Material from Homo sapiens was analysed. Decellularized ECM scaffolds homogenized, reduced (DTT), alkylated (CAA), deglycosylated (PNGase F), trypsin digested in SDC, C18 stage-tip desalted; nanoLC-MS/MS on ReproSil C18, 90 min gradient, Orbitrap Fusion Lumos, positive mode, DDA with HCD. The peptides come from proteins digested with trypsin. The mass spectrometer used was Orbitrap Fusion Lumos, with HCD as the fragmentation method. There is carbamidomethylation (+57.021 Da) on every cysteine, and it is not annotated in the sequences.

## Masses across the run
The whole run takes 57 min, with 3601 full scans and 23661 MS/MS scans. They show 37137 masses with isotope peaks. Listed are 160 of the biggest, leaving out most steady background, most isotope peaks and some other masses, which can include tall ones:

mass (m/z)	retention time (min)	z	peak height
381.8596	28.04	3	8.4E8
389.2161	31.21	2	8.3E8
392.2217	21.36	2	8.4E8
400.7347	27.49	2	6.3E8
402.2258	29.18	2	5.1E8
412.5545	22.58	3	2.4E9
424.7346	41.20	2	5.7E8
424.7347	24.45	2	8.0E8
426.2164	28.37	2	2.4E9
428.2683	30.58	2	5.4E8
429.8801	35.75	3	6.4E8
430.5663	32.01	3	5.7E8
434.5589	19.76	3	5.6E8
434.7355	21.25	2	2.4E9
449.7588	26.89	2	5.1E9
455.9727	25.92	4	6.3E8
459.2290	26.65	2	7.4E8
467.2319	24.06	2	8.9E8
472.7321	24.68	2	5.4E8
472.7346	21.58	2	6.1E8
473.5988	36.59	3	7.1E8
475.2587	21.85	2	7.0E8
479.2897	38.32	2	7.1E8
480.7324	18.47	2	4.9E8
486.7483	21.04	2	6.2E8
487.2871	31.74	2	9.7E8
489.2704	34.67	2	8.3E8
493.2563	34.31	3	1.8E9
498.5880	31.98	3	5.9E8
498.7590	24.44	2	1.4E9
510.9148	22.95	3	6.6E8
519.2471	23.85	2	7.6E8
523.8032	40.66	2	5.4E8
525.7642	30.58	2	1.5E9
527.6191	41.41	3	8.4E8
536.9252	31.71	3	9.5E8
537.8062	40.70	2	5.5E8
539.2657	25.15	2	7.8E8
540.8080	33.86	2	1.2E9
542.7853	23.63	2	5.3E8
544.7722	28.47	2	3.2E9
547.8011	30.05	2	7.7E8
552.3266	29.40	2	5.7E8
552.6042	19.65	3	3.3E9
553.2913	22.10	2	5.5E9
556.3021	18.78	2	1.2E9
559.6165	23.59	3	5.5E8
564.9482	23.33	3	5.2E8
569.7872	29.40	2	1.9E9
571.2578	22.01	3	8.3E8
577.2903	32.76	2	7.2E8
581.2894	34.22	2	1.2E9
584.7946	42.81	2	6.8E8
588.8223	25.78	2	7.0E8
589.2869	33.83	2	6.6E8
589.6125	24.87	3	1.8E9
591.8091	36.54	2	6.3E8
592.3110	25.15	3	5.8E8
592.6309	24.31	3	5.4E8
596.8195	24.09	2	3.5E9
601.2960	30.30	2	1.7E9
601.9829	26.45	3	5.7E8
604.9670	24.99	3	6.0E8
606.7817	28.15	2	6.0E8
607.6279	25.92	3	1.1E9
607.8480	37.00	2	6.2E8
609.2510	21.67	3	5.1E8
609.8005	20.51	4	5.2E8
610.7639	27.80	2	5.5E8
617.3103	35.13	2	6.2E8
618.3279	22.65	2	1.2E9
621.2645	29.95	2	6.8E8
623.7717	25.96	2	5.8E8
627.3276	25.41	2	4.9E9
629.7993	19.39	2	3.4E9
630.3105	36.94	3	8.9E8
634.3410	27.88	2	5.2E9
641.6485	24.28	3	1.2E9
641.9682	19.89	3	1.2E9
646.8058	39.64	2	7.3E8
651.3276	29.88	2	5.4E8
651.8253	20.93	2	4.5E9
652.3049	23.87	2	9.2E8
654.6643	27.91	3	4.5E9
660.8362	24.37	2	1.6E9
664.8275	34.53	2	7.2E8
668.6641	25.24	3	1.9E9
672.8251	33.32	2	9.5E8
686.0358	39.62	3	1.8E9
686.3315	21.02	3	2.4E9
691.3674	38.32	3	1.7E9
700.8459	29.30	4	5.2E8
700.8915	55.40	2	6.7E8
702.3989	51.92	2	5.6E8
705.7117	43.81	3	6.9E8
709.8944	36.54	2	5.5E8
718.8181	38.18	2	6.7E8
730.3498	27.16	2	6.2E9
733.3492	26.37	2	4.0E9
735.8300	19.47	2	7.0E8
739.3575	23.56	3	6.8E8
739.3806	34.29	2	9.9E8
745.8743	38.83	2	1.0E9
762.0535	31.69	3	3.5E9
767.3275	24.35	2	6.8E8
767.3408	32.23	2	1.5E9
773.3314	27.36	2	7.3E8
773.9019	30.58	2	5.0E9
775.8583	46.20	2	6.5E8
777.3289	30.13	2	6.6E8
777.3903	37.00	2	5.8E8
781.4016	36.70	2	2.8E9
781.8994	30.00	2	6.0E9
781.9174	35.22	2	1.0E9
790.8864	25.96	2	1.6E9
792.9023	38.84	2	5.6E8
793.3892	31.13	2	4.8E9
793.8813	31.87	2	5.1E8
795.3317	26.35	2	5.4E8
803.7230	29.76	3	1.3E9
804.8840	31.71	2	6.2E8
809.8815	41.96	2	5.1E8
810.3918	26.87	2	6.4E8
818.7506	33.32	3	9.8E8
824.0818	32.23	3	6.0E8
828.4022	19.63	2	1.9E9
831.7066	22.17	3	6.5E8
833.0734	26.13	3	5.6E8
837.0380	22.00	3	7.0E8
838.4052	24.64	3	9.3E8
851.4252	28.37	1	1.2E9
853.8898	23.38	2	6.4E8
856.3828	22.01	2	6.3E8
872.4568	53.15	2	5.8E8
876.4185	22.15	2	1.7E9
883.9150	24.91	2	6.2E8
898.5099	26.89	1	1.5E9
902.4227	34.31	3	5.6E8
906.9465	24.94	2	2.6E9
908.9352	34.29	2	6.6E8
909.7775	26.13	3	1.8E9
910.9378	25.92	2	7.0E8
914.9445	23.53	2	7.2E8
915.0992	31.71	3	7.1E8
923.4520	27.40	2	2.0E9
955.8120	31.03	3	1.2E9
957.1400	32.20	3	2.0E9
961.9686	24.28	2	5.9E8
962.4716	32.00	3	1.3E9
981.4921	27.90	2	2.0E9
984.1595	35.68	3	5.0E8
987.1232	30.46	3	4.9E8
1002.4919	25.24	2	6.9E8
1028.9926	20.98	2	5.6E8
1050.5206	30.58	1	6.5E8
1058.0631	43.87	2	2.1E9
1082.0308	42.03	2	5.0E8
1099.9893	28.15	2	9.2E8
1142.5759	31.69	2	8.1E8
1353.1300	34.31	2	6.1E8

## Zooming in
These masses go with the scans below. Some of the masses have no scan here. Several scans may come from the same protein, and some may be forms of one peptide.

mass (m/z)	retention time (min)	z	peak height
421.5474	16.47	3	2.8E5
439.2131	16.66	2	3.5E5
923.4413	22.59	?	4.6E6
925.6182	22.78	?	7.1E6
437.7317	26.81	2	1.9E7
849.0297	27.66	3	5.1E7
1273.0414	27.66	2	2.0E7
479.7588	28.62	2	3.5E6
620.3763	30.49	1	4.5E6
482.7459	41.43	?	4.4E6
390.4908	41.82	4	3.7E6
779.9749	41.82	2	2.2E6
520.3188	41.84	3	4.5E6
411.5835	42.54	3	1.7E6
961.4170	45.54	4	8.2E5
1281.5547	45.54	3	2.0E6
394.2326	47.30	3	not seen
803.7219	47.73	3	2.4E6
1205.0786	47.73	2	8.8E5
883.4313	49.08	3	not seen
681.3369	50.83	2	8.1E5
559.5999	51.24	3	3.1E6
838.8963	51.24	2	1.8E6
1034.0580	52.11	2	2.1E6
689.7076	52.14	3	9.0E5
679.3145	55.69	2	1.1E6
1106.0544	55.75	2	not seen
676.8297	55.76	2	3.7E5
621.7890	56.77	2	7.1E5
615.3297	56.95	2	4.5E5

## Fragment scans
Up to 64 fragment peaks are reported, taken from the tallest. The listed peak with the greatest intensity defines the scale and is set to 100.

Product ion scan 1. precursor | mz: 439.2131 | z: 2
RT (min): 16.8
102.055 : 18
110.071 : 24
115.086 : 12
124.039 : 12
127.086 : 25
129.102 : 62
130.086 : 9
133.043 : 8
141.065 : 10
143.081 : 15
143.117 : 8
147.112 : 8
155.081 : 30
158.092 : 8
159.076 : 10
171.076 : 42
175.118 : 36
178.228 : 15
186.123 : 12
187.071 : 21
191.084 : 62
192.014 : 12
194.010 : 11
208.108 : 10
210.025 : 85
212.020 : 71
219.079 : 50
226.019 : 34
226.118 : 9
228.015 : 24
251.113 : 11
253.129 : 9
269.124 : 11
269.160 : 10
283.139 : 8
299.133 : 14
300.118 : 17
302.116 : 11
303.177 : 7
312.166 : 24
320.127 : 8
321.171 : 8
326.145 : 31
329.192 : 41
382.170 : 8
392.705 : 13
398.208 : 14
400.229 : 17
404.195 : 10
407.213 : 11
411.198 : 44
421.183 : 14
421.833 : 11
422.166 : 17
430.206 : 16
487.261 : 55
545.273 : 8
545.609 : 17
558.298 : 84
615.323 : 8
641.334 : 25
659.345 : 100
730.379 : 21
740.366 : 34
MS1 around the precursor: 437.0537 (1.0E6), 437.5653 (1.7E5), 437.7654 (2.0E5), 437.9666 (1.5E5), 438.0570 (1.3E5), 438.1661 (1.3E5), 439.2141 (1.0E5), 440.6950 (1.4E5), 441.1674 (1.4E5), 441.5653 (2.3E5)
Identified fragments: 175.118: y1 | 329.192: y3 | 400.229: y4 | 487.261: y5 | 558.298: y6 | 659.345: y7 | 730.379: y8 | 219.079: b2 | 320.127: b3 | 158.092: y1-NH3 | 312.166: y3-NH3 | 641.334: y7-H2O | 321.171: y7-H2O++ | 155.081: b2-CH4SO | 302.116: b3-H2O | 191.084: a2 | 407.213: p-CH4SO++ | 430.206: p-H2O++ | 226.118: APG internal
Leading candidate: M[Oxidation]ATASAPGR (high)
Protein: Fibulin-7 (FBLN7, Q53RD9)

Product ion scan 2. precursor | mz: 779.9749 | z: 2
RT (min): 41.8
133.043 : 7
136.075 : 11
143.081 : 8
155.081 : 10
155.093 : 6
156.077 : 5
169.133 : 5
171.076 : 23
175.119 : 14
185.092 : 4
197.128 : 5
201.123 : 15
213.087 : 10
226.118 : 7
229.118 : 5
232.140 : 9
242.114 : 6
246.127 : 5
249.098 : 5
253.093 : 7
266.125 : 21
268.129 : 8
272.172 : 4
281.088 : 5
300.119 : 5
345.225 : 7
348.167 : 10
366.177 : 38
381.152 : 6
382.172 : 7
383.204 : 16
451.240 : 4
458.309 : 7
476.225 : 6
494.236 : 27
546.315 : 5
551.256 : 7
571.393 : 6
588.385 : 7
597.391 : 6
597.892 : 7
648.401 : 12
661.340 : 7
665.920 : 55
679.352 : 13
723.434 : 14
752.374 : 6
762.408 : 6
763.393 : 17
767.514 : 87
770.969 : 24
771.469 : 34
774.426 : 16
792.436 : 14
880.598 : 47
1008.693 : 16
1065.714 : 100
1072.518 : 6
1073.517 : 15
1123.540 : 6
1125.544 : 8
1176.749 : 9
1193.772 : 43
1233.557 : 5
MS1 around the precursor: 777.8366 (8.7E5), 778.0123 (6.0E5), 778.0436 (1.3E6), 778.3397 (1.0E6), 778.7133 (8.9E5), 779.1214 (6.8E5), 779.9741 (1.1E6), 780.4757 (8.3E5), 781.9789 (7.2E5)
Identified fragments: 175.119: y1 | 232.140: y2 | 345.225: y3 | 458.309: y4 | 571.393: y5 | 767.514: y7 | 880.598: y8 | 1008.693: y9 | 1065.714: y10 | 1193.772: y11 | 597.391: y11++ | 665.920: y12++ | 723.434: y13++ | 229.118: b2 | 366.177: b3 | 494.236: b4 | 551.256: b5 | 679.352: b6 | 792.436: b7 | 1176.749: y11-NH3 | 348.167: b3-H2O | 476.225: b4-H2O | 661.340: b6-H2O | 774.426: b7-H2O | 201.123: a2 | 770.969: p-H2O++ | 771.469: p-NH3++ | 169.133: PV-CO internal | 197.128: PV internal | 253.093: DH internal | 266.125: HQ internal | 381.152: DHQ internal | 451.240: HQGK internal | 597.892: y11++ 13C
Leading candidate: IDHQGKLPVLLLGR (high)
Protein: Serine protease HTRA1 (HTRA1, Q92743)

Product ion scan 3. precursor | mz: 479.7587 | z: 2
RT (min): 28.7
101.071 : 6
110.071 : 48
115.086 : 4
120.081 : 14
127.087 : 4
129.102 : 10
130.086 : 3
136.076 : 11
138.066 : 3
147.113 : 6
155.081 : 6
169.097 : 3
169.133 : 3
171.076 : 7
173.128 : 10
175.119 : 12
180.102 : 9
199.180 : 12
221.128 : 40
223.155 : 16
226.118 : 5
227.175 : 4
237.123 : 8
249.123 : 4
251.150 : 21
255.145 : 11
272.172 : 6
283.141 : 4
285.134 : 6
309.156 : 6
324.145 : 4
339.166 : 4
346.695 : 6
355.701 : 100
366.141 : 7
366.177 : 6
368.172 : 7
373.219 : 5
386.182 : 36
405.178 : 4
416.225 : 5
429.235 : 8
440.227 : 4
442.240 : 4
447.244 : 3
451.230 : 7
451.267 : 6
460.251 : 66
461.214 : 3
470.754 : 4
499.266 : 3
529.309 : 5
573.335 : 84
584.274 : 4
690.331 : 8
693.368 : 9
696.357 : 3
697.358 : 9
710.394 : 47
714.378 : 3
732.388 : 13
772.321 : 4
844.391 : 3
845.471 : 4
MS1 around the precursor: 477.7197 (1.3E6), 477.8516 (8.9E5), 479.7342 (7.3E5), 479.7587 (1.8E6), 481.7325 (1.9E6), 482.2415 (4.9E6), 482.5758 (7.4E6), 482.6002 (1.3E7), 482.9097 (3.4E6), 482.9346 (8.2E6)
Identified fragments: 175.119: y1 | 272.172: y2 | 373.219: y3 | 460.251: y4 | 573.335: y5 | 386.182: b3 | 499.266: b4 | 255.145: y2-NH3 | 442.240: y4-H2O | 368.172: b3-H2O | 101.071: a1 | 470.754: p-H2O++
Leading candidate: QWALSTPR (high)
Protein: Dynein axonemal heavy chain 1 (DNAH1, Q9P2D7)

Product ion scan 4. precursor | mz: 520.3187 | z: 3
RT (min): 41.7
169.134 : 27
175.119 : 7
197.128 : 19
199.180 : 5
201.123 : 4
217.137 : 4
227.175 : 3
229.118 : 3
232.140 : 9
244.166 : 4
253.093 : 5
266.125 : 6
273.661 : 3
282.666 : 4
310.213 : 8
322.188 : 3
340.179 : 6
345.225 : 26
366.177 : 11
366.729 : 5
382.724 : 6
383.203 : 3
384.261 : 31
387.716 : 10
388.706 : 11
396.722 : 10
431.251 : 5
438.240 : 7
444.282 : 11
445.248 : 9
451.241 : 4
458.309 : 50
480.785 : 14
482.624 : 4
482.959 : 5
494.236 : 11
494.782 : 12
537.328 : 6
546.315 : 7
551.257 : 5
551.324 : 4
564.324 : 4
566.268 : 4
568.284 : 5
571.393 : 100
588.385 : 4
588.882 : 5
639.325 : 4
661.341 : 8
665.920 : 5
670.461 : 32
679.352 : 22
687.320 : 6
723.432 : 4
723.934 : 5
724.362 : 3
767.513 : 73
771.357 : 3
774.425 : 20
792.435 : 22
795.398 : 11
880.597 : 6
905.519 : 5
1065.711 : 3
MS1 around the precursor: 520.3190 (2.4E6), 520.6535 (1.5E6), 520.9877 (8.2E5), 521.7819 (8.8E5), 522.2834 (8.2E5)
The same neutral mass as scan 2, in a different charge state and at about the same time. The peaks in common include scan 2's y3, y4, y5, y7, y8, y10, y12++ and y13++.
Identified fragments: 175.119: y1 | 232.140: y2 | 345.225: y3 | 458.309: y4 | 571.393: y5 | 670.461: y6 | 767.513: y7 | 384.261: y7++ | 880.597: y8 | 1065.711: y10 | 665.920: y12++ | 444.282: y12+++ | 723.432: y13++ | 482.624: y13+++ | 229.118: b2 | 366.177: b3 | 494.236: b4 | 551.257: b5 | 679.352: b6 | 340.179: b6++ | 792.435: b7 | 396.722: b7++ | 445.248: b8++ | 494.782: b9++ | 551.324: b10++ | 588.882: y11-NH3++ | 661.341: b6-H2O | 774.425: b7-H2O | 387.716: b7-H2O++ | 201.123: a2 | 169.134: PV-CO internal | 197.128: PV internal | 199.180: LL-CO internal | 227.175: LL internal | 253.093: DH internal | 266.125: HQ internal | 310.213: LPV internal | 451.241: HQGK internal | 482.959: y13+++ 13C | 723.934: y13++ 13C
Leading candidate: IDHQGKLPVLLLGR (high)
Protein: Serine protease HTRA1 (HTRA1, Q92743)

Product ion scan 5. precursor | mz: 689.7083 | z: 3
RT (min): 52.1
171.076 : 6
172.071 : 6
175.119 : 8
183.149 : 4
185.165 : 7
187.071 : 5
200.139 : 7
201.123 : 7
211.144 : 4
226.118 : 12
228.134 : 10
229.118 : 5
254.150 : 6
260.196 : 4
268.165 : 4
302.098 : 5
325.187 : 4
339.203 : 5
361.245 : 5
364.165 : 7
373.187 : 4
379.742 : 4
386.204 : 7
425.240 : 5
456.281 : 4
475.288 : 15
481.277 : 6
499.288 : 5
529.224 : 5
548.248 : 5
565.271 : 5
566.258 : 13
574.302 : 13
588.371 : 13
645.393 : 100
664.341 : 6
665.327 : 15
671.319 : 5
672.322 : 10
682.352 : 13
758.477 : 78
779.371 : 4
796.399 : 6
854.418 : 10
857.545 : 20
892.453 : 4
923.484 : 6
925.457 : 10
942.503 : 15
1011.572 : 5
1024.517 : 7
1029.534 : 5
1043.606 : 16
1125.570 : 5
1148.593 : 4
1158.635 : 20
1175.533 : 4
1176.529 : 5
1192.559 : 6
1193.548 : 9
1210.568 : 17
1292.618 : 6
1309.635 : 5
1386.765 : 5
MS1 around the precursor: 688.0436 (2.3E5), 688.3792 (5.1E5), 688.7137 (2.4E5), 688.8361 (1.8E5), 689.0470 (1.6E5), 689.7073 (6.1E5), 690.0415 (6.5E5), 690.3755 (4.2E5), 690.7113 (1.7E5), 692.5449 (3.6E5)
Identified fragments: 260.196: y2 | 361.245: y3 | 475.288: y4 | 588.371: y5 | 645.393: y6 | 758.477: y7 | 379.742: y7++ | 857.545: y8 | 1043.606: y10 | 1158.635: y11 | 172.071: b2 | 682.352: b8 | 796.399: b9 | 1210.568: b13 | 1309.635: b14 | 565.271: b7-H2O | 566.258: b7-NH3 | 664.341: b8-H2O | 665.327: b8-NH3 | 779.371: b9-NH3 | 892.453: b10-NH3 | 1192.559: b13-H2O | 1193.548: b13-NH3 | 1292.618: b14-NH3 | 183.149: PL-CO internal | 187.071: GE internal | 200.139: NL-CO internal | 201.123: LD-CO internal | 211.144: PL internal | 228.134: NL internal | 229.118: LD internal | 268.165: GPL internal | 302.098: DGE internal | 325.187: GGPL internal | 386.204: GINT internal
Leading candidate: GNSGGPLVNLDGEVIGINTLK (high)
Protein: Serine protease HTRA1 (HTRA1, Q92743) (or a close relative)

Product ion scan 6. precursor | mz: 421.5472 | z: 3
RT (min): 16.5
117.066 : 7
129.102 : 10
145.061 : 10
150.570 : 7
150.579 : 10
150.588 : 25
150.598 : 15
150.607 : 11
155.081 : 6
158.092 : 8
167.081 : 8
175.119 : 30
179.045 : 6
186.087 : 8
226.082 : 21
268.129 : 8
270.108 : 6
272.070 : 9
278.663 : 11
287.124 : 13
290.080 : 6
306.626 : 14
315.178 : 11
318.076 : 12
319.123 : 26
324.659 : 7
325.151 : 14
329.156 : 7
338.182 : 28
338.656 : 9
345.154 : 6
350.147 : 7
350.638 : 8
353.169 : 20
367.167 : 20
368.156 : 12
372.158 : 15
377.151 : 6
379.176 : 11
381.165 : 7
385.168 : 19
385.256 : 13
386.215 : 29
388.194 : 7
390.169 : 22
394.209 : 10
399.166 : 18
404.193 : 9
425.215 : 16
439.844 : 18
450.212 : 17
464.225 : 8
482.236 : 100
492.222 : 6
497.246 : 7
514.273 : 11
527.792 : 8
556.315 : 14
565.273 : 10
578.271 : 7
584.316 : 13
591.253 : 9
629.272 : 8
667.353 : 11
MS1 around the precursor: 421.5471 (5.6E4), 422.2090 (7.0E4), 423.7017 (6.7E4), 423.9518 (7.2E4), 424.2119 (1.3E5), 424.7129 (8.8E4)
Identified fragments: 175.119: y1 | 379.176: y3 | 450.212: y4 | 578.271: y5 | 145.061: b2 | 388.194: b4 | 584.316: b6 | 158.092: y1-NH3 | 315.178: y3-CH4SO | 386.215: y4-CH4SO | 514.273: y5-CH4SO | 186.087: b4-NH3++ | 667.353: b7-H2O | 117.066: a2
Leading candidate: SGSRPVTQAGM[Oxidation]R (fairly high)
Protein: Isoform 1 of Complement decay-accelerating factor (CD55, P08174-2)

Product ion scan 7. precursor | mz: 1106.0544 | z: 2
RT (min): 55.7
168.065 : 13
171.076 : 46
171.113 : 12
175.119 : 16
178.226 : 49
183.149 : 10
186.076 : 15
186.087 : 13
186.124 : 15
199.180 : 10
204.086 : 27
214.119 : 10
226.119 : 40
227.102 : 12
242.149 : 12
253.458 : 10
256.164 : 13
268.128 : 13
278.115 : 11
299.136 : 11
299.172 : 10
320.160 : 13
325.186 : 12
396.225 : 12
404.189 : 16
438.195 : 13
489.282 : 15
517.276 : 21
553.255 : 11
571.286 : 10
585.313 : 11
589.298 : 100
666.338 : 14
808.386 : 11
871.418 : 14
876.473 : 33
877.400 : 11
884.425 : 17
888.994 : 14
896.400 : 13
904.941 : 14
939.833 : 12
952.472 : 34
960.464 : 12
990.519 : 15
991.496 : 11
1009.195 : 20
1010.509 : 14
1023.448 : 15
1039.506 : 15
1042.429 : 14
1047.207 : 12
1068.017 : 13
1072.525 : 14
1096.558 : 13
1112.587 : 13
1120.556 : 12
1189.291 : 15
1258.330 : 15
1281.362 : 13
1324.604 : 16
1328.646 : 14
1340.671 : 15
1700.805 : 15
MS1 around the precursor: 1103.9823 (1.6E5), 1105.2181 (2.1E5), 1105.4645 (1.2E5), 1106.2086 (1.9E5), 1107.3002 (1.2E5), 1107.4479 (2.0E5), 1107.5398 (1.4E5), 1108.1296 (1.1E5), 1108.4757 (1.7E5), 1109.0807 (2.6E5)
Identified fragments: -
Leading candidate: unidentified

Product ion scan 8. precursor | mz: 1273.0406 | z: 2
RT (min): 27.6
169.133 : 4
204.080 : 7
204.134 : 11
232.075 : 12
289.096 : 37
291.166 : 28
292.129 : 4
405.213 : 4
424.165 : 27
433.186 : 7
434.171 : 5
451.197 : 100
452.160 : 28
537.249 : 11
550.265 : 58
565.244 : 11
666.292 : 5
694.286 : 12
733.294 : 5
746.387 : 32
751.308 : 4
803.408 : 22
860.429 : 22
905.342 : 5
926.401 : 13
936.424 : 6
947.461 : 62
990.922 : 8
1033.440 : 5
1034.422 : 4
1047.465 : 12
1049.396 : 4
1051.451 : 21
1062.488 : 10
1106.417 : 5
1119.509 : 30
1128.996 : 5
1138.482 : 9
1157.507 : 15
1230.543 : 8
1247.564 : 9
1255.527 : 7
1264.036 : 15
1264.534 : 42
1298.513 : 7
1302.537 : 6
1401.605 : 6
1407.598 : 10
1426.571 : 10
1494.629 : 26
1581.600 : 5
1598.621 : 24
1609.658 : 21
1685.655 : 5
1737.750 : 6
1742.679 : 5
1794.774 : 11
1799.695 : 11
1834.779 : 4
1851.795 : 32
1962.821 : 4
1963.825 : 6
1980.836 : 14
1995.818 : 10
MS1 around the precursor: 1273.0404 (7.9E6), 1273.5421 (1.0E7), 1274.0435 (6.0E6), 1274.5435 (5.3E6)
Identified fragments: 204.134: y2 | 291.166: y3 | 451.197: y4 | 550.265: y5 | 746.387: y7 | 803.408: y8 | 860.429: y9 | 947.461: y10 | 1062.488: y11 | 1119.509: y12 | 1247.564: y13 | 1407.598: y14 | 1494.629: y15 | 1609.658: y16 | 1737.750: y17 | 1794.774: y18 | 1851.795: y19 | 926.401: y19++ | 1980.836: y20 | 990.922: y20++ | 1047.465: y21++ | 1128.996: y22++ | 1157.507: y23++ | 232.075: b2 | 289.096: b3 | 452.160: b4 | 565.244: b5 | 694.286: b6 | 751.308: b7 | 936.424: b9 | 1051.451: b10 | 1138.482: b11 | 1298.513: b12 | 1426.571: b13 | 1598.621: b15 | 1685.655: b16 | 1742.679: b17 | 1799.695: b18 | 1995.818: b20 | 433.186: y4-H2O | 434.171: y4-NH3 | 1230.543: y13-NH3 | 1834.779: y19-NH3 | 1962.821: y20-H2O | 1963.825: y20-NH3 | 733.294: b7-H2O | 1033.440: b10-H2O | 1034.422: b10-NH3 | 1581.600: b15-NH3 | 204.080: a2 | 424.165: a4 | 537.249: a5 | 666.292: a6 | 1264.036: p-H2O++ | 1264.534: p-NH3++ | 292.129: AGY internal | 405.213: AGYL internal
Leading candidate: CAGYLEGGKDSCQGDSGGPVVCSGK (high)
Protein: Serine protease 1 (PRSS1, P00760, Bos taurus), a common contaminant

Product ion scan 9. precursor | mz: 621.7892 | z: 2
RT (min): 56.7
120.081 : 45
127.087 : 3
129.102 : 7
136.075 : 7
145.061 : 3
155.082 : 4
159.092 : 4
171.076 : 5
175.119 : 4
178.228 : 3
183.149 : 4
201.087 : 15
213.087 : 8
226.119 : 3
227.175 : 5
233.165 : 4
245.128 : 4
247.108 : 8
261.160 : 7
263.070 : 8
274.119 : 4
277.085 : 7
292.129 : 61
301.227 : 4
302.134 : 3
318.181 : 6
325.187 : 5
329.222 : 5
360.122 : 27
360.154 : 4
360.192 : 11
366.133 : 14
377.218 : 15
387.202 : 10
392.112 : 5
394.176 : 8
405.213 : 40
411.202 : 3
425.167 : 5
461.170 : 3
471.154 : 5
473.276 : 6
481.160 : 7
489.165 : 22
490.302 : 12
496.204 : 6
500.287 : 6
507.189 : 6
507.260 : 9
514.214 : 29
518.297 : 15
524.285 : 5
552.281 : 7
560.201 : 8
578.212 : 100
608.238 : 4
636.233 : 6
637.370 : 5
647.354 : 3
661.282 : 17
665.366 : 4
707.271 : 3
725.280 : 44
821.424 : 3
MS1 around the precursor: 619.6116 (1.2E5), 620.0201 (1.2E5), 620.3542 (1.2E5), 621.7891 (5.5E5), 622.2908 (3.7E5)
Identified fragments: 366.133: y3 | 481.160: y4 | 578.212: y5 | 725.280: y6 | 145.061: b2 | 292.129: b3 | 405.213: b4 | 518.297: b5 | 665.366: b6 | 201.087: y2-H2O | 302.134: y3-CH4SO | 514.214: y5-CH4SO | 560.201: y5-H2O | 661.282: y6-CH4SO | 707.271: y6-H2O | 274.119: b3-H2O | 387.202: b4-H2O | 500.287: b5-H2O | 647.354: b6-H2O | 377.218: a4 | 490.302: a5 | 637.370: a6 | 213.087: PD internal | 227.175: LL internal | 233.165: FL-CO internal | 245.128: FP internal | 261.160: FL internal | 263.070: DM[Oxidation] internal | 277.085: M[Oxidation]E internal | 318.181: GFL internal | 360.122: PDM[Oxidation] internal | 360.154: FPD internal | 392.112: DM[Oxidation]E internal | 489.165: PDM[Oxidation]E internal | 507.189: FPDM[Oxidation] internal | 120.081: imm(F)
Leading candidate: SGFLLFPDM[Oxidation]EA (high)
Protein: Complement C1q subcomponent subunit B (C1QB, P02746)

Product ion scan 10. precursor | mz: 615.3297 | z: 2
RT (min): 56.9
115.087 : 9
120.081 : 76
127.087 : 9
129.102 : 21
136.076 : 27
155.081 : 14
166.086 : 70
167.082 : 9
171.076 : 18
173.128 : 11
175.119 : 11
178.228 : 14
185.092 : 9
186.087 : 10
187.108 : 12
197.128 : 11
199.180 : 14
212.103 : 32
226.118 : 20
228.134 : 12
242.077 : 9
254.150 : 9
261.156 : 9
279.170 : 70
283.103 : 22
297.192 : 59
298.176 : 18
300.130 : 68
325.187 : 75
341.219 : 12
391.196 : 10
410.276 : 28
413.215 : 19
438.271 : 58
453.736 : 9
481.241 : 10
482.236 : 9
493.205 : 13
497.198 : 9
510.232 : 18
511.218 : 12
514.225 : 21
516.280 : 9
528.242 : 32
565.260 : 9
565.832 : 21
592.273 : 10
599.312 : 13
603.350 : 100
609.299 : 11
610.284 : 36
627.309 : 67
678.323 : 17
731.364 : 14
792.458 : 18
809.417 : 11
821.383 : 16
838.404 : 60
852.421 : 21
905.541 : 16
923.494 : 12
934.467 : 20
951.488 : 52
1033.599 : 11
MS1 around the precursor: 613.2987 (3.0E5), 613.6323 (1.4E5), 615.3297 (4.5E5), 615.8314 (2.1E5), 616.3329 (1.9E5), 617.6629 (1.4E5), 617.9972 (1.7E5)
Identified fragments: 166.086: y1 | 279.170: y2 | 603.350: y6 | 300.130: b3 | 413.215: b4 | 528.242: b5 | 627.309: b6 | 838.404: b9 | 951.488: b10 | 283.103: b3-NH3 | 510.232: b5-H2O | 511.218: b5-NH3 | 609.299: b6-H2O | 610.284: b6-NH3 | 821.383: b9-NH3 | 934.467: b10-NH3 | 599.312: a6 | 923.494: a10 | 127.087: PG-CO internal | 155.081: PG internal | 186.087: GQ internal | 197.128: VP internal | 212.103: PGG internal | 228.134: GGI internal | 254.150: VPG internal | 325.187: PGGI internal | 341.219: GGIL internal | 438.271: PGGIL internal | 120.081: imm(F)
Leading candidate: NGQIDVPGGILF (high)
Protein: Isoform 1 of Complement decay-accelerating factor (CD55, P08174-2) (or a close relative)

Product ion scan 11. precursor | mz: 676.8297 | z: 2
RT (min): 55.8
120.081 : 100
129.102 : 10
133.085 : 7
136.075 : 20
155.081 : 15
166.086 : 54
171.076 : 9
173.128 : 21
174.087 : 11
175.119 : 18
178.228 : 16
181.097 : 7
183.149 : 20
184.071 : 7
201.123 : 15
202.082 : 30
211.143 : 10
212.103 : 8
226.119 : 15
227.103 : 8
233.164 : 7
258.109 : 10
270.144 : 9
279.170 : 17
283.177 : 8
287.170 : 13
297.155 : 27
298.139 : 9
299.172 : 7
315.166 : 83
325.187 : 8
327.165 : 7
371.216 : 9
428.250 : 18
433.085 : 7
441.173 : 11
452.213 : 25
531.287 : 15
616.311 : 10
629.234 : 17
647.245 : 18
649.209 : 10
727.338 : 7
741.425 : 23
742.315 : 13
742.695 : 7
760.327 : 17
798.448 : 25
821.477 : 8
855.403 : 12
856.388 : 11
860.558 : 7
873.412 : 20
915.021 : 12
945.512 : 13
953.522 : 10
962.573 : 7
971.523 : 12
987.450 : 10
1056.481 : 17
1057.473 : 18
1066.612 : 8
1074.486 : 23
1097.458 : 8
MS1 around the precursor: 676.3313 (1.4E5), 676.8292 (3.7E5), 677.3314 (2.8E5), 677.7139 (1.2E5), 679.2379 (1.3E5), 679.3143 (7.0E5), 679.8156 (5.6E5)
Identified fragments: 166.086: y1 | 279.170: y2 | 202.082: b2 | 315.166: b3 | 428.250: b4 | 616.311: b6 | 873.412: b9 | 987.450: b10 | 1074.486: b11 | 184.071: b2-H2O | 297.155: b3-H2O | 298.139: b3-NH3 | 727.338: b7-H2O | 855.403: b9-H2O | 856.388: b9-NH3 | 1056.481: b11-H2O | 174.087: a2 | 287.170: a3 | 173.128: SL-CO internal | 201.123: SL internal | 258.109: EGA internal | 120.081: imm(F)
Leading candidate: NSLLGMEGANSIF (high)
Protein: Complement C1q subcomponent subunit B (C1QB, P02746)

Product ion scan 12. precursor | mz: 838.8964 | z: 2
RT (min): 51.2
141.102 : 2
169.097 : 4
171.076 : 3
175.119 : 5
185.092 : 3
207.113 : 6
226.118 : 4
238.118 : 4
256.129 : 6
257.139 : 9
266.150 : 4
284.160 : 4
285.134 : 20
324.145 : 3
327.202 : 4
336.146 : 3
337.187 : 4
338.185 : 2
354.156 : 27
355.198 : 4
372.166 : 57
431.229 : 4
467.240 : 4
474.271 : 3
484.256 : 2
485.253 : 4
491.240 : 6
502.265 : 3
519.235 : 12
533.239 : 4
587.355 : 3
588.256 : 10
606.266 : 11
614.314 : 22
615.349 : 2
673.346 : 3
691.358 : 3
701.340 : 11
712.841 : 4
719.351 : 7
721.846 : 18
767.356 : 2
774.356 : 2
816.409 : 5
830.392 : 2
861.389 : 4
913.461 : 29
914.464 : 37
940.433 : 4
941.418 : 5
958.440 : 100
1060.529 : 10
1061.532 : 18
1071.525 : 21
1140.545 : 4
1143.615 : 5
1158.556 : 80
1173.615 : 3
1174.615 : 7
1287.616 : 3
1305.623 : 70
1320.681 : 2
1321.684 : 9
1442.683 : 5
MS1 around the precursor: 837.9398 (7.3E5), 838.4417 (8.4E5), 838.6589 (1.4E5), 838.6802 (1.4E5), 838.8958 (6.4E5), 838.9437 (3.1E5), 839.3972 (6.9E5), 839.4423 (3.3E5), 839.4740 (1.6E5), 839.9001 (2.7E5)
Identified fragments: 175.119: y1 | 338.185: y2 | 774.356: y5 | 861.389: y6 | 958.440: y7 | 1071.525: y8 | 1158.556: y9 | 1305.623: y10 | 1442.683: y11 | 721.846: y11++ | 372.166: b3 | 519.235: b4 | 606.266: b5 | 719.351: b6 | 816.409: b7 | 940.433: y7-H2O | 941.418: y7-NH3 | 1140.545: y9-H2O | 1287.616: y10-H2O | 712.841: y11-H2O++ | 354.156: b3-H2O | 588.256: b5-H2O | 701.340: b6-H2O | 207.113: a2 | 491.240: a4 | 691.358: a6 | 185.092: PS internal | 257.139: FH-CO internal | 285.134: FH internal | 485.253: HFSL internal
Leading candidate: SFHFSLPSSWYYR (high)
Protein: Isoform 1 of Complement decay-accelerating factor (CD55, P08174-2)

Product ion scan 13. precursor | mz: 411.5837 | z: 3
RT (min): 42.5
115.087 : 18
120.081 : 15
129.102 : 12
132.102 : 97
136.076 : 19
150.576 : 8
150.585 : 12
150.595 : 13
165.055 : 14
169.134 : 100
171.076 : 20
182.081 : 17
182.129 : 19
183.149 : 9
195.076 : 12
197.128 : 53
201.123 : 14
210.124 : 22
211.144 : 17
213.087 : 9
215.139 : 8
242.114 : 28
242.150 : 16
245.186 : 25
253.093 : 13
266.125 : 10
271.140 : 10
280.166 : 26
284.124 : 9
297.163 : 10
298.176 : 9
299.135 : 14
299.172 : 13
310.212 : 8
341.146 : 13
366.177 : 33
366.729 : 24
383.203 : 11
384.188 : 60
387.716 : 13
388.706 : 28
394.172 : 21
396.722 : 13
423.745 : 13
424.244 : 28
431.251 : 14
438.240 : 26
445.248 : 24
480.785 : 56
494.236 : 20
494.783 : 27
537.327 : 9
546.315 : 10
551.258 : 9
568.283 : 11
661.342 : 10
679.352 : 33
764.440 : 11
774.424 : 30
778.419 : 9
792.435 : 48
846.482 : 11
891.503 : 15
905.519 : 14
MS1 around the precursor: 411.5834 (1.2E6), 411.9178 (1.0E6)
Against scan 4, the neutral mass is about 326.21 Da lighter. Recurring here: scan 4's b3, b4, b5, b6, b7, b7++, b8++ and b9++. Moved by the same mass: that scan's y4 to 132.102 (y1 here), y5 to 245.186 (y2 here).
Identified fragments: 132.102: y1 | 245.186: y2 | 366.177: b3 | 494.236: b4 | 551.258: b5 | 679.352: b6 | 792.435: b7 | 396.722: b7++ | 445.248: b8++ | 494.783: b9++ | 661.342: b6-H2O | 774.424: b7-H2O | 387.716: b7-H2O++ | 201.123: a2 | 764.440: a7 | 310.212: LPV internal
Leading candidate: IDHQGKLPVLL (high)
Protein: Serine protease HTRA1 (HTRA1, Q92743)

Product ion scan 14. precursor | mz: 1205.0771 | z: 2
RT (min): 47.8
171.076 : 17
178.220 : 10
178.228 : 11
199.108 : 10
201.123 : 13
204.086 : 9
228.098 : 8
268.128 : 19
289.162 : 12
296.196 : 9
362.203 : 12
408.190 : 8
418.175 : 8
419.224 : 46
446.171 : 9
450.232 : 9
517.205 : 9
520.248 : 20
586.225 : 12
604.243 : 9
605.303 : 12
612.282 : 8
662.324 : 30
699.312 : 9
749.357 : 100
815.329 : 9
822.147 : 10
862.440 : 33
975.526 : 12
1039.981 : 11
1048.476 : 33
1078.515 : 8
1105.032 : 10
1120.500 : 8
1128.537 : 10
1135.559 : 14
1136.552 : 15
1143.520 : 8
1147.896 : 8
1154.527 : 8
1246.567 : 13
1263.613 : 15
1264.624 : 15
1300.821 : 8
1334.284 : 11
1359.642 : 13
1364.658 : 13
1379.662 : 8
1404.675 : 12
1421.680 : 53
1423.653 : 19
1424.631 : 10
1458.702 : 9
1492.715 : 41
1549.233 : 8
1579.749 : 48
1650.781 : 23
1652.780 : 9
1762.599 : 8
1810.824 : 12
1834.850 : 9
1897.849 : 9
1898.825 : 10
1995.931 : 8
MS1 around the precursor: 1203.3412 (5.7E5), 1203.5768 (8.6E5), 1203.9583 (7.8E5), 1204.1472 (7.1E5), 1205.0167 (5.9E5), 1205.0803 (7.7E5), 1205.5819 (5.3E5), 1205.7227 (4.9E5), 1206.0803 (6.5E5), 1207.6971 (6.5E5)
Identified fragments: 362.203: y3 | 419.224: y4 | 605.303: y5 | 662.324: y6 | 749.357: y7 | 862.440: y8 | 975.526: y9 | 1135.559: y10 | 1263.613: y11 | 1364.658: y12 | 1421.680: y13 | 1492.715: y14 | 1579.749: y15 | 1650.781: y16 | 1810.824: y17 | 1897.849: y18 | 1048.476: y20++ | 201.123: b2 | 296.196: b3-H2O | 1128.537: b12-H2O | 199.108: PT internal | 446.171: PTSC internal | 517.205: PTSCA internal | 604.243: PTSCAS internal | 1264.624: y11 13C
Leading candidate: ISLPTSCASAGTQCLISGWGNTK (high)
Protein: Serine protease 1 (PRSS1, P00760, Bos taurus), a common contaminant

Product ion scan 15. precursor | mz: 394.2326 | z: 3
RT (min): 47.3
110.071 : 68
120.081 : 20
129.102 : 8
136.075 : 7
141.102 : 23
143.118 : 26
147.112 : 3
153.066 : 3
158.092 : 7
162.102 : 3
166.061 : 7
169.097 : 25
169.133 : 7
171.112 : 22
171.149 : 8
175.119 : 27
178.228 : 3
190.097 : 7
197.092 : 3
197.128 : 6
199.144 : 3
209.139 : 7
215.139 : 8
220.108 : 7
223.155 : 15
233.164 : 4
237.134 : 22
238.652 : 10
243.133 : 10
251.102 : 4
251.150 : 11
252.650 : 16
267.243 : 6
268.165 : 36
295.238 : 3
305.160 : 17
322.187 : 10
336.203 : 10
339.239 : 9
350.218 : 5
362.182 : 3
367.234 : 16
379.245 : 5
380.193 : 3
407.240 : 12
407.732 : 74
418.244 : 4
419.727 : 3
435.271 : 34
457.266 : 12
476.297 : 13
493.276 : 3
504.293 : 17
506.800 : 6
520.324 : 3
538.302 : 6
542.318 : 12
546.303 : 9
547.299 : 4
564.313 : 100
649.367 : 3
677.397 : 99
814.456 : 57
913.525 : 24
Identified fragments: 175.119: y1 | 322.187: y2 | 435.271: y3 | 564.313: y4 | 677.397: y5 | 814.456: y6 | 407.732: y6++ | 913.525: y7 | 457.266: y7++ | 506.800: y8++ | 542.318: y9++ | 169.097: b2 | 268.165: b3 | 367.234: b4 | 504.293: b5 | 252.650: b5++ | 158.092: y1-NH3 | 305.160: y2-NH3 | 418.244: y3-NH3 | 546.303: y4-H2O | 141.102: a2 | 339.239: a4 | 476.297: a5 | 143.118: AV-CO internal | 171.112: AV internal | 171.149: VV-CO internal | 199.144: VV internal | 209.139: VH-CO internal | 215.139: IE-CO internal | 223.155: HI-CO internal | 237.134: VH internal | 243.133: IE internal | 251.150: HI internal | 336.203: VVH internal | 350.218: VHI internal | 362.182: HIE-H2O internal | 380.193: HIE internal | 407.240: AVVH internal | 493.276: HIEL internal | 110.071: imm(H) | 120.081: imm(F)
Leading candidate: PAVVHIELFR (high)
Protein: Serine protease HTRA1 (HTRA1, Q92743)

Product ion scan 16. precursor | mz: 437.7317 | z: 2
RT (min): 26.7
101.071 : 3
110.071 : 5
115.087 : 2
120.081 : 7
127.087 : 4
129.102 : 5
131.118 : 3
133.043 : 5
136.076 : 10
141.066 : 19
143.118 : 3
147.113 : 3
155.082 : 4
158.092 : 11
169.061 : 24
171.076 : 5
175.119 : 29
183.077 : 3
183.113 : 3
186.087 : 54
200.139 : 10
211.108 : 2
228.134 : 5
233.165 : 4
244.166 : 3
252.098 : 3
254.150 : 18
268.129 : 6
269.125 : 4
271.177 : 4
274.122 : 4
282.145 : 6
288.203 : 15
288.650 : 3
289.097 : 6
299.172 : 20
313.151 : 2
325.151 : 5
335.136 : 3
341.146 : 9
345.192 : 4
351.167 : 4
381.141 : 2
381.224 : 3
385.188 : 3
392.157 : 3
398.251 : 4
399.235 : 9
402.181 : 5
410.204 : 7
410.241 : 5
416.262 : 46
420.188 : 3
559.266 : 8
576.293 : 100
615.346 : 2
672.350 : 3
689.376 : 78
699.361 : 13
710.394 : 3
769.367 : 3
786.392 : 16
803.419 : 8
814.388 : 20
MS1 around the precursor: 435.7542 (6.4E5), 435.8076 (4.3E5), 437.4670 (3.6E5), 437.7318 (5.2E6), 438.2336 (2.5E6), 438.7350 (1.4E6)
Identified fragments: 175.119: y1 | 288.203: y2 | 416.262: y3 | 576.293: y4 | 288.650: y4++ | 689.376: y5 | 345.192: y5++ | 803.419: y6 | 186.087: b2 | 299.172: b3 | 398.251: y3-H2O | 399.235: y3-NH3 | 559.266: y4-NH3 | 672.350: y5-NH3 | 786.392: y6-NH3 | 169.061: b2-NH3 | 282.145: b3-NH3 | 158.092: a2 | 271.177: a3 | 200.139: NL-CO internal | 228.134: NL internal | 274.122: LC internal | 289.097: CQ internal | 402.181: LCQ internal | 101.071: imm(Q) | 133.043: imm(C(cam))
Leading candidate: ANLCQLR (high)
Protein: Serine protease HTRA1 (HTRA1, Q92743)

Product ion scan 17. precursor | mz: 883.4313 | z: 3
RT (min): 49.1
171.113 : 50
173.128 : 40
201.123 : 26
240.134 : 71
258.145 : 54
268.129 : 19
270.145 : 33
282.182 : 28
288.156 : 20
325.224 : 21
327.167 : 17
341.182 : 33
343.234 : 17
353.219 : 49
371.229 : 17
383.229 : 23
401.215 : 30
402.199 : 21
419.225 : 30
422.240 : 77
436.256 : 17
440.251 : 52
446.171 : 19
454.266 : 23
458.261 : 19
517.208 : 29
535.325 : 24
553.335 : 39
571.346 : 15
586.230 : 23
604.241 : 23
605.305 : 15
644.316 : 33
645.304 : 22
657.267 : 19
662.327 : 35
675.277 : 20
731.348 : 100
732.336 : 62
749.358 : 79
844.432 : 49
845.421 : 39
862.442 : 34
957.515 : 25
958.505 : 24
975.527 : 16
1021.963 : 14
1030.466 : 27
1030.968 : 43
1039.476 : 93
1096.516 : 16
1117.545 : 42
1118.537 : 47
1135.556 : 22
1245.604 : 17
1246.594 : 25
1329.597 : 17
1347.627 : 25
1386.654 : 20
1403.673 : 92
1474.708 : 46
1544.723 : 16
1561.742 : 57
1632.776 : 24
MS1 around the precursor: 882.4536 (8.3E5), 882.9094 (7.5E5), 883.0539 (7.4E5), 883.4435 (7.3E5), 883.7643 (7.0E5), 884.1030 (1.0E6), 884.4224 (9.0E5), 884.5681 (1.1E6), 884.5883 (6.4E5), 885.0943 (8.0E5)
Identified fragments: -
Leading candidate: no reliable match

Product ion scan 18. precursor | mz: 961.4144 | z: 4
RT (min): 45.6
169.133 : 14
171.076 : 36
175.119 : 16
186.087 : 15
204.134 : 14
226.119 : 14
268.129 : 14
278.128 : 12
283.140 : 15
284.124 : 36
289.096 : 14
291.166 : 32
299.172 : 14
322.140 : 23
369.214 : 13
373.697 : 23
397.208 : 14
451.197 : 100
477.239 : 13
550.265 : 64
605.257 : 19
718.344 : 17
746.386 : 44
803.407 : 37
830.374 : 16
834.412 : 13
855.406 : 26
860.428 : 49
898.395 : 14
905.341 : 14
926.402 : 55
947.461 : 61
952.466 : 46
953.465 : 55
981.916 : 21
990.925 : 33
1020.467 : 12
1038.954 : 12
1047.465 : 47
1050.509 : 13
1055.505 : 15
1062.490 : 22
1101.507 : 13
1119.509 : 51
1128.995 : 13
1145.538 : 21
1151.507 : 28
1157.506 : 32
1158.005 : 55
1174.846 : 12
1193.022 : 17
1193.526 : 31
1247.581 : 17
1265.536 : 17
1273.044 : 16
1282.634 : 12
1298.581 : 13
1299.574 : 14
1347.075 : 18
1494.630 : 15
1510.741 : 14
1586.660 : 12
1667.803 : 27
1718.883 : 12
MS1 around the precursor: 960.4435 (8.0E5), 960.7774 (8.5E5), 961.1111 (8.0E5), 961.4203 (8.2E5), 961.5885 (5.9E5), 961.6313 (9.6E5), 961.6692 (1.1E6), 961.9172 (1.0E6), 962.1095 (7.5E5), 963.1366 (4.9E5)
Relative to scan 8, the neutral mass is about 1297.56 Da heavier. The peaks in common include scan 8's y11, y12, y15, y19++, y20++, y21++, y22++ and y23++. Moved by the same mass: that scan's b3 to 1586.660 (b15 here).
Identified fragments: 204.134: y2 | 291.166: y3 | 451.197: y4 | 550.265: y5 | 746.386: y7 | 373.697: y7++ | 803.407: y8 | 860.428: y9 | 947.461: y10 | 1062.490: y11 | 1119.509: y12 | 1494.630: y15 | 926.402: y19++ | 990.925: y20++ | 1047.465: y21++ | 1128.995: y22++ | 1157.506: y23++ | 1193.022: y24++ | 1273.044: y25++ | 322.140: b3 | 605.257: b6 | 718.344: b7 | 1020.467: b10 | 1151.507: b11 | 1298.581: b12 | 1586.660: b15 | 1101.507: y12-H2O | 981.916: y20-H2O++ | 1038.954: y21-NH3++ | 186.087: QG internal | 284.124: PGQ[Deamidated] internal | 289.096: CQ internal | 397.208: PGQ[Deamidated]I internal | 1158.005: y23++ 13C | 1193.526: y24++ 13C | 1299.574: b12 13C
Leading candidate: SAYPGQ[Deamidated]ITSNMFCAGYLEGGKDSCQGDSGGPVVCSGK (fairly high)
Protein: Serine protease 1 (PRSS1, P00760, Bos taurus), a common contaminant

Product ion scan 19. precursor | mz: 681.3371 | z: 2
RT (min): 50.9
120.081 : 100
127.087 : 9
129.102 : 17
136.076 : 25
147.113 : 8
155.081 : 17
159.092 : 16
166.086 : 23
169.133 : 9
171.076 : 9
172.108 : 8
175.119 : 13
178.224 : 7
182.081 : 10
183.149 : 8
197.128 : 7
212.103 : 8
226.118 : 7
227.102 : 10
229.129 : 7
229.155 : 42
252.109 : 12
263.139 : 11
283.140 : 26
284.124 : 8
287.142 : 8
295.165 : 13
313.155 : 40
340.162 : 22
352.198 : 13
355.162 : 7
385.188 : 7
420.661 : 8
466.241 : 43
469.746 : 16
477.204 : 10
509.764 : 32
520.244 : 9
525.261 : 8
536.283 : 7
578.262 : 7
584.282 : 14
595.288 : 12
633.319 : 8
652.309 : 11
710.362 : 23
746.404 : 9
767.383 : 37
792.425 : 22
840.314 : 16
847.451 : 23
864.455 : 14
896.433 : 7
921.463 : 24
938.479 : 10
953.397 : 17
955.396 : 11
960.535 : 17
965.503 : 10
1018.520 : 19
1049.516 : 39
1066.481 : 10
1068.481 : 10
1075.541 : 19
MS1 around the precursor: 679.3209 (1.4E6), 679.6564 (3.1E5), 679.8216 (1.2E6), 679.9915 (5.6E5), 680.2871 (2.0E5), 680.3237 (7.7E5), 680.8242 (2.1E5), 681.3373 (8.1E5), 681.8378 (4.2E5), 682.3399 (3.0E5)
Identified fragments: 166.086: y1 | 313.155: y2 | 595.288: y5 | 652.309: y6 | 896.433: y8 | 352.198: b3 | 466.241: b4 | 710.362: b6 | 767.383: b7 | 921.463: b9 | 1049.516: b10 | 525.261: b10++ | 578.262: y5-NH3 | 197.128: b2-H2O | 212.103: GPG internal | 283.140: PGQ internal | 340.162: GPGQ internal | 584.282: PFGPGQ internal | 120.081: imm(F)
Leading candidate: ITHNPFGPGQFF (high)
Protein: Galectin-4 (LGALS4, P56470)

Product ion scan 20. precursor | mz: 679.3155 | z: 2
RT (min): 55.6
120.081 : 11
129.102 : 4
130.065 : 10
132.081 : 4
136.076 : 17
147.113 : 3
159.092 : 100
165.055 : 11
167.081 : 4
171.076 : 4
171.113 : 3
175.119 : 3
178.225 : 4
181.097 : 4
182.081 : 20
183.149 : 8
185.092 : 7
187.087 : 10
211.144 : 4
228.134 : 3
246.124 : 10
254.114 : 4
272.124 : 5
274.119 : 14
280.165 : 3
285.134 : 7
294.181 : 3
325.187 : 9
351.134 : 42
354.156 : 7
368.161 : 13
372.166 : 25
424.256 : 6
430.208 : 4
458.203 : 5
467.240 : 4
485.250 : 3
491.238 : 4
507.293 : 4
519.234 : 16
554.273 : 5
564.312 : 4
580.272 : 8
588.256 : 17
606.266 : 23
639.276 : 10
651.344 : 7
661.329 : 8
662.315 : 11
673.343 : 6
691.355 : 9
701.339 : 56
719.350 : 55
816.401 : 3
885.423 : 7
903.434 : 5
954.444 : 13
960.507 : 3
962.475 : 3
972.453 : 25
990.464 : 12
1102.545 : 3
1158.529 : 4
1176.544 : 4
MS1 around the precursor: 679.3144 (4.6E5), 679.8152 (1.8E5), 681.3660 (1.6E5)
Compared with scan 12, this peptide measures about 319.16 Da lighter. Recurring here: scan 12's b3, b4, b5, b6 and b7. Shifted by that mass: that scan's y7 to 639.276 (y5 here).
Identified fragments: 182.081: y1 | 368.161: y2 | 639.276: y5 | 372.166: b3 | 519.234: b4 | 606.266: b5 | 719.350: b6 | 816.401: b7 | 903.434: b8 | 990.464: b9 | 1176.544: b10 | 354.156: b3-H2O | 588.256: b5-H2O | 701.339: b6-H2O | 885.423: b8-H2O | 972.453: b9-H2O | 1158.529: b10-H2O | 491.238: a4 | 691.355: a6 | 962.475: a9 | 167.081: PS-H2O internal | 183.149: LP-CO internal | 185.092: PS internal | 211.144: LP internal | 246.124: SW-CO internal | 254.114: PSS-H2O internal | 272.124: PSS internal | 274.119: SW internal | 285.134: FH internal | 458.203: PSSW internal | 485.250: HFSL internal | 120.081: imm(F) | 136.076: imm(Y) | 159.092: imm(W)
Leading candidate: SFHFSLPSSWY (high)
Protein: Isoform 1 of Complement decay-accelerating factor (CD55, P08174-2)

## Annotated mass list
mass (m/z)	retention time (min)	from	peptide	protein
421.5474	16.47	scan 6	SGSRPVTQAGM[Oxidation]R	CD55
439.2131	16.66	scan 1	M[Oxidation]ATASAPGR	FBLN7
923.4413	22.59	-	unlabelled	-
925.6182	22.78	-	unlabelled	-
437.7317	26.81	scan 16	ANLCQLR	HTRA1
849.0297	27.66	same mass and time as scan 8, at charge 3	CAGYLEGGKDSCQGDSGGPVVCSGK	PRSS1 of Bos taurus, a contaminant
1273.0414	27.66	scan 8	CAGYLEGGKDSCQGDSGGPVVCSGK	PRSS1 of Bos taurus, a contaminant
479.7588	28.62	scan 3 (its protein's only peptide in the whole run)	QWALSTPR	DNAH1 (rests on one peptide)
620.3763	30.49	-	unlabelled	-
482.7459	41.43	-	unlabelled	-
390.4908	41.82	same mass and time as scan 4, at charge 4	IDHQGKLPVLLLGR	HTRA1
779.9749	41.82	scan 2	IDHQGKLPVLLLGR	HTRA1
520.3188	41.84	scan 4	IDHQGKLPVLLLGR	HTRA1
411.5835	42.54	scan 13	IDHQGKLPVLL	HTRA1
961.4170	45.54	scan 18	SAYPGQ[Deamidated]ITSNMFCAGYLEGGKDSCQGDSGGPVVCSGK	PRSS1 of Bos taurus, a contaminant
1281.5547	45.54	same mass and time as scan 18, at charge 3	SAYPGQ[Deamidated]ITSNMFCAGYLEGGKDSCQGDSGGPVVCSGK	PRSS1 of Bos taurus, a contaminant
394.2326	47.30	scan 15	PAVVHIELFR	HTRA1
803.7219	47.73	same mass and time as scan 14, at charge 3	ISLPTSCASAGTQCLISGWGNTK	PRSS1 of Bos taurus, a contaminant
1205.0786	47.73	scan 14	ISLPTSCASAGTQCLISGWGNTK	PRSS1 of Bos taurus, a contaminant
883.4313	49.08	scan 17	unlabelled	-
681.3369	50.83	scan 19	ITHNPFGPGQFF	LGALS4
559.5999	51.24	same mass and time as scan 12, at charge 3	SFHFSLPSSWYYR	CD55
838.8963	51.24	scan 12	SFHFSLPSSWYYR	CD55
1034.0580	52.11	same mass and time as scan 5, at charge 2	GNSGGPLVNLDGEVIGINTLK	HTRA1 (or a close relative)
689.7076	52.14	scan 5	GNSGGPLVNLDGEVIGINTLK	HTRA1 (or a close relative)
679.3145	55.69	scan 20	SFHFSLPSSWY	CD55
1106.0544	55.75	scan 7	unlabelled	-
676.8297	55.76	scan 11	NSLLGMEGANSIF	C1QB
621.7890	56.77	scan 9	SGFLLFPDM[Oxidation]EA	C1QB
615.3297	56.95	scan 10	NGQIDVPGGILF	CD55 (or a close relative)

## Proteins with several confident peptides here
- Scans 2, 4, 5, 13, 15 and 16: 5 peptides of Serine protease HTRA1 (HTRA1, Q92743). These scans cover residues 127-133, 181-190, 256-269 and 326-346 of its 480 residues. 1 of the peptides could also come from a close relative.
- Scans 6, 10, 12 and 20: 4 peptides of Isoform 1 of Complement decay-accelerating factor (CD55, P08174-2). These scans cover residues 171-182, 360-371 and 388-400 of its 440 residues. 1 of the peptides could also come from a close relative.
- Scans 8, 14 and 18: 3 peptides of Serine protease 1 (PRSS1, P00760, Bos taurus), a common contaminant. These scans cover residues 126-148 and 173-209 of its 246 residues.
- Scans 9 and 11: 2 peptides of Complement C1q subcomponent subunit B (C1QB, P02746). These scans cover residues 230-253 of its 253 residues.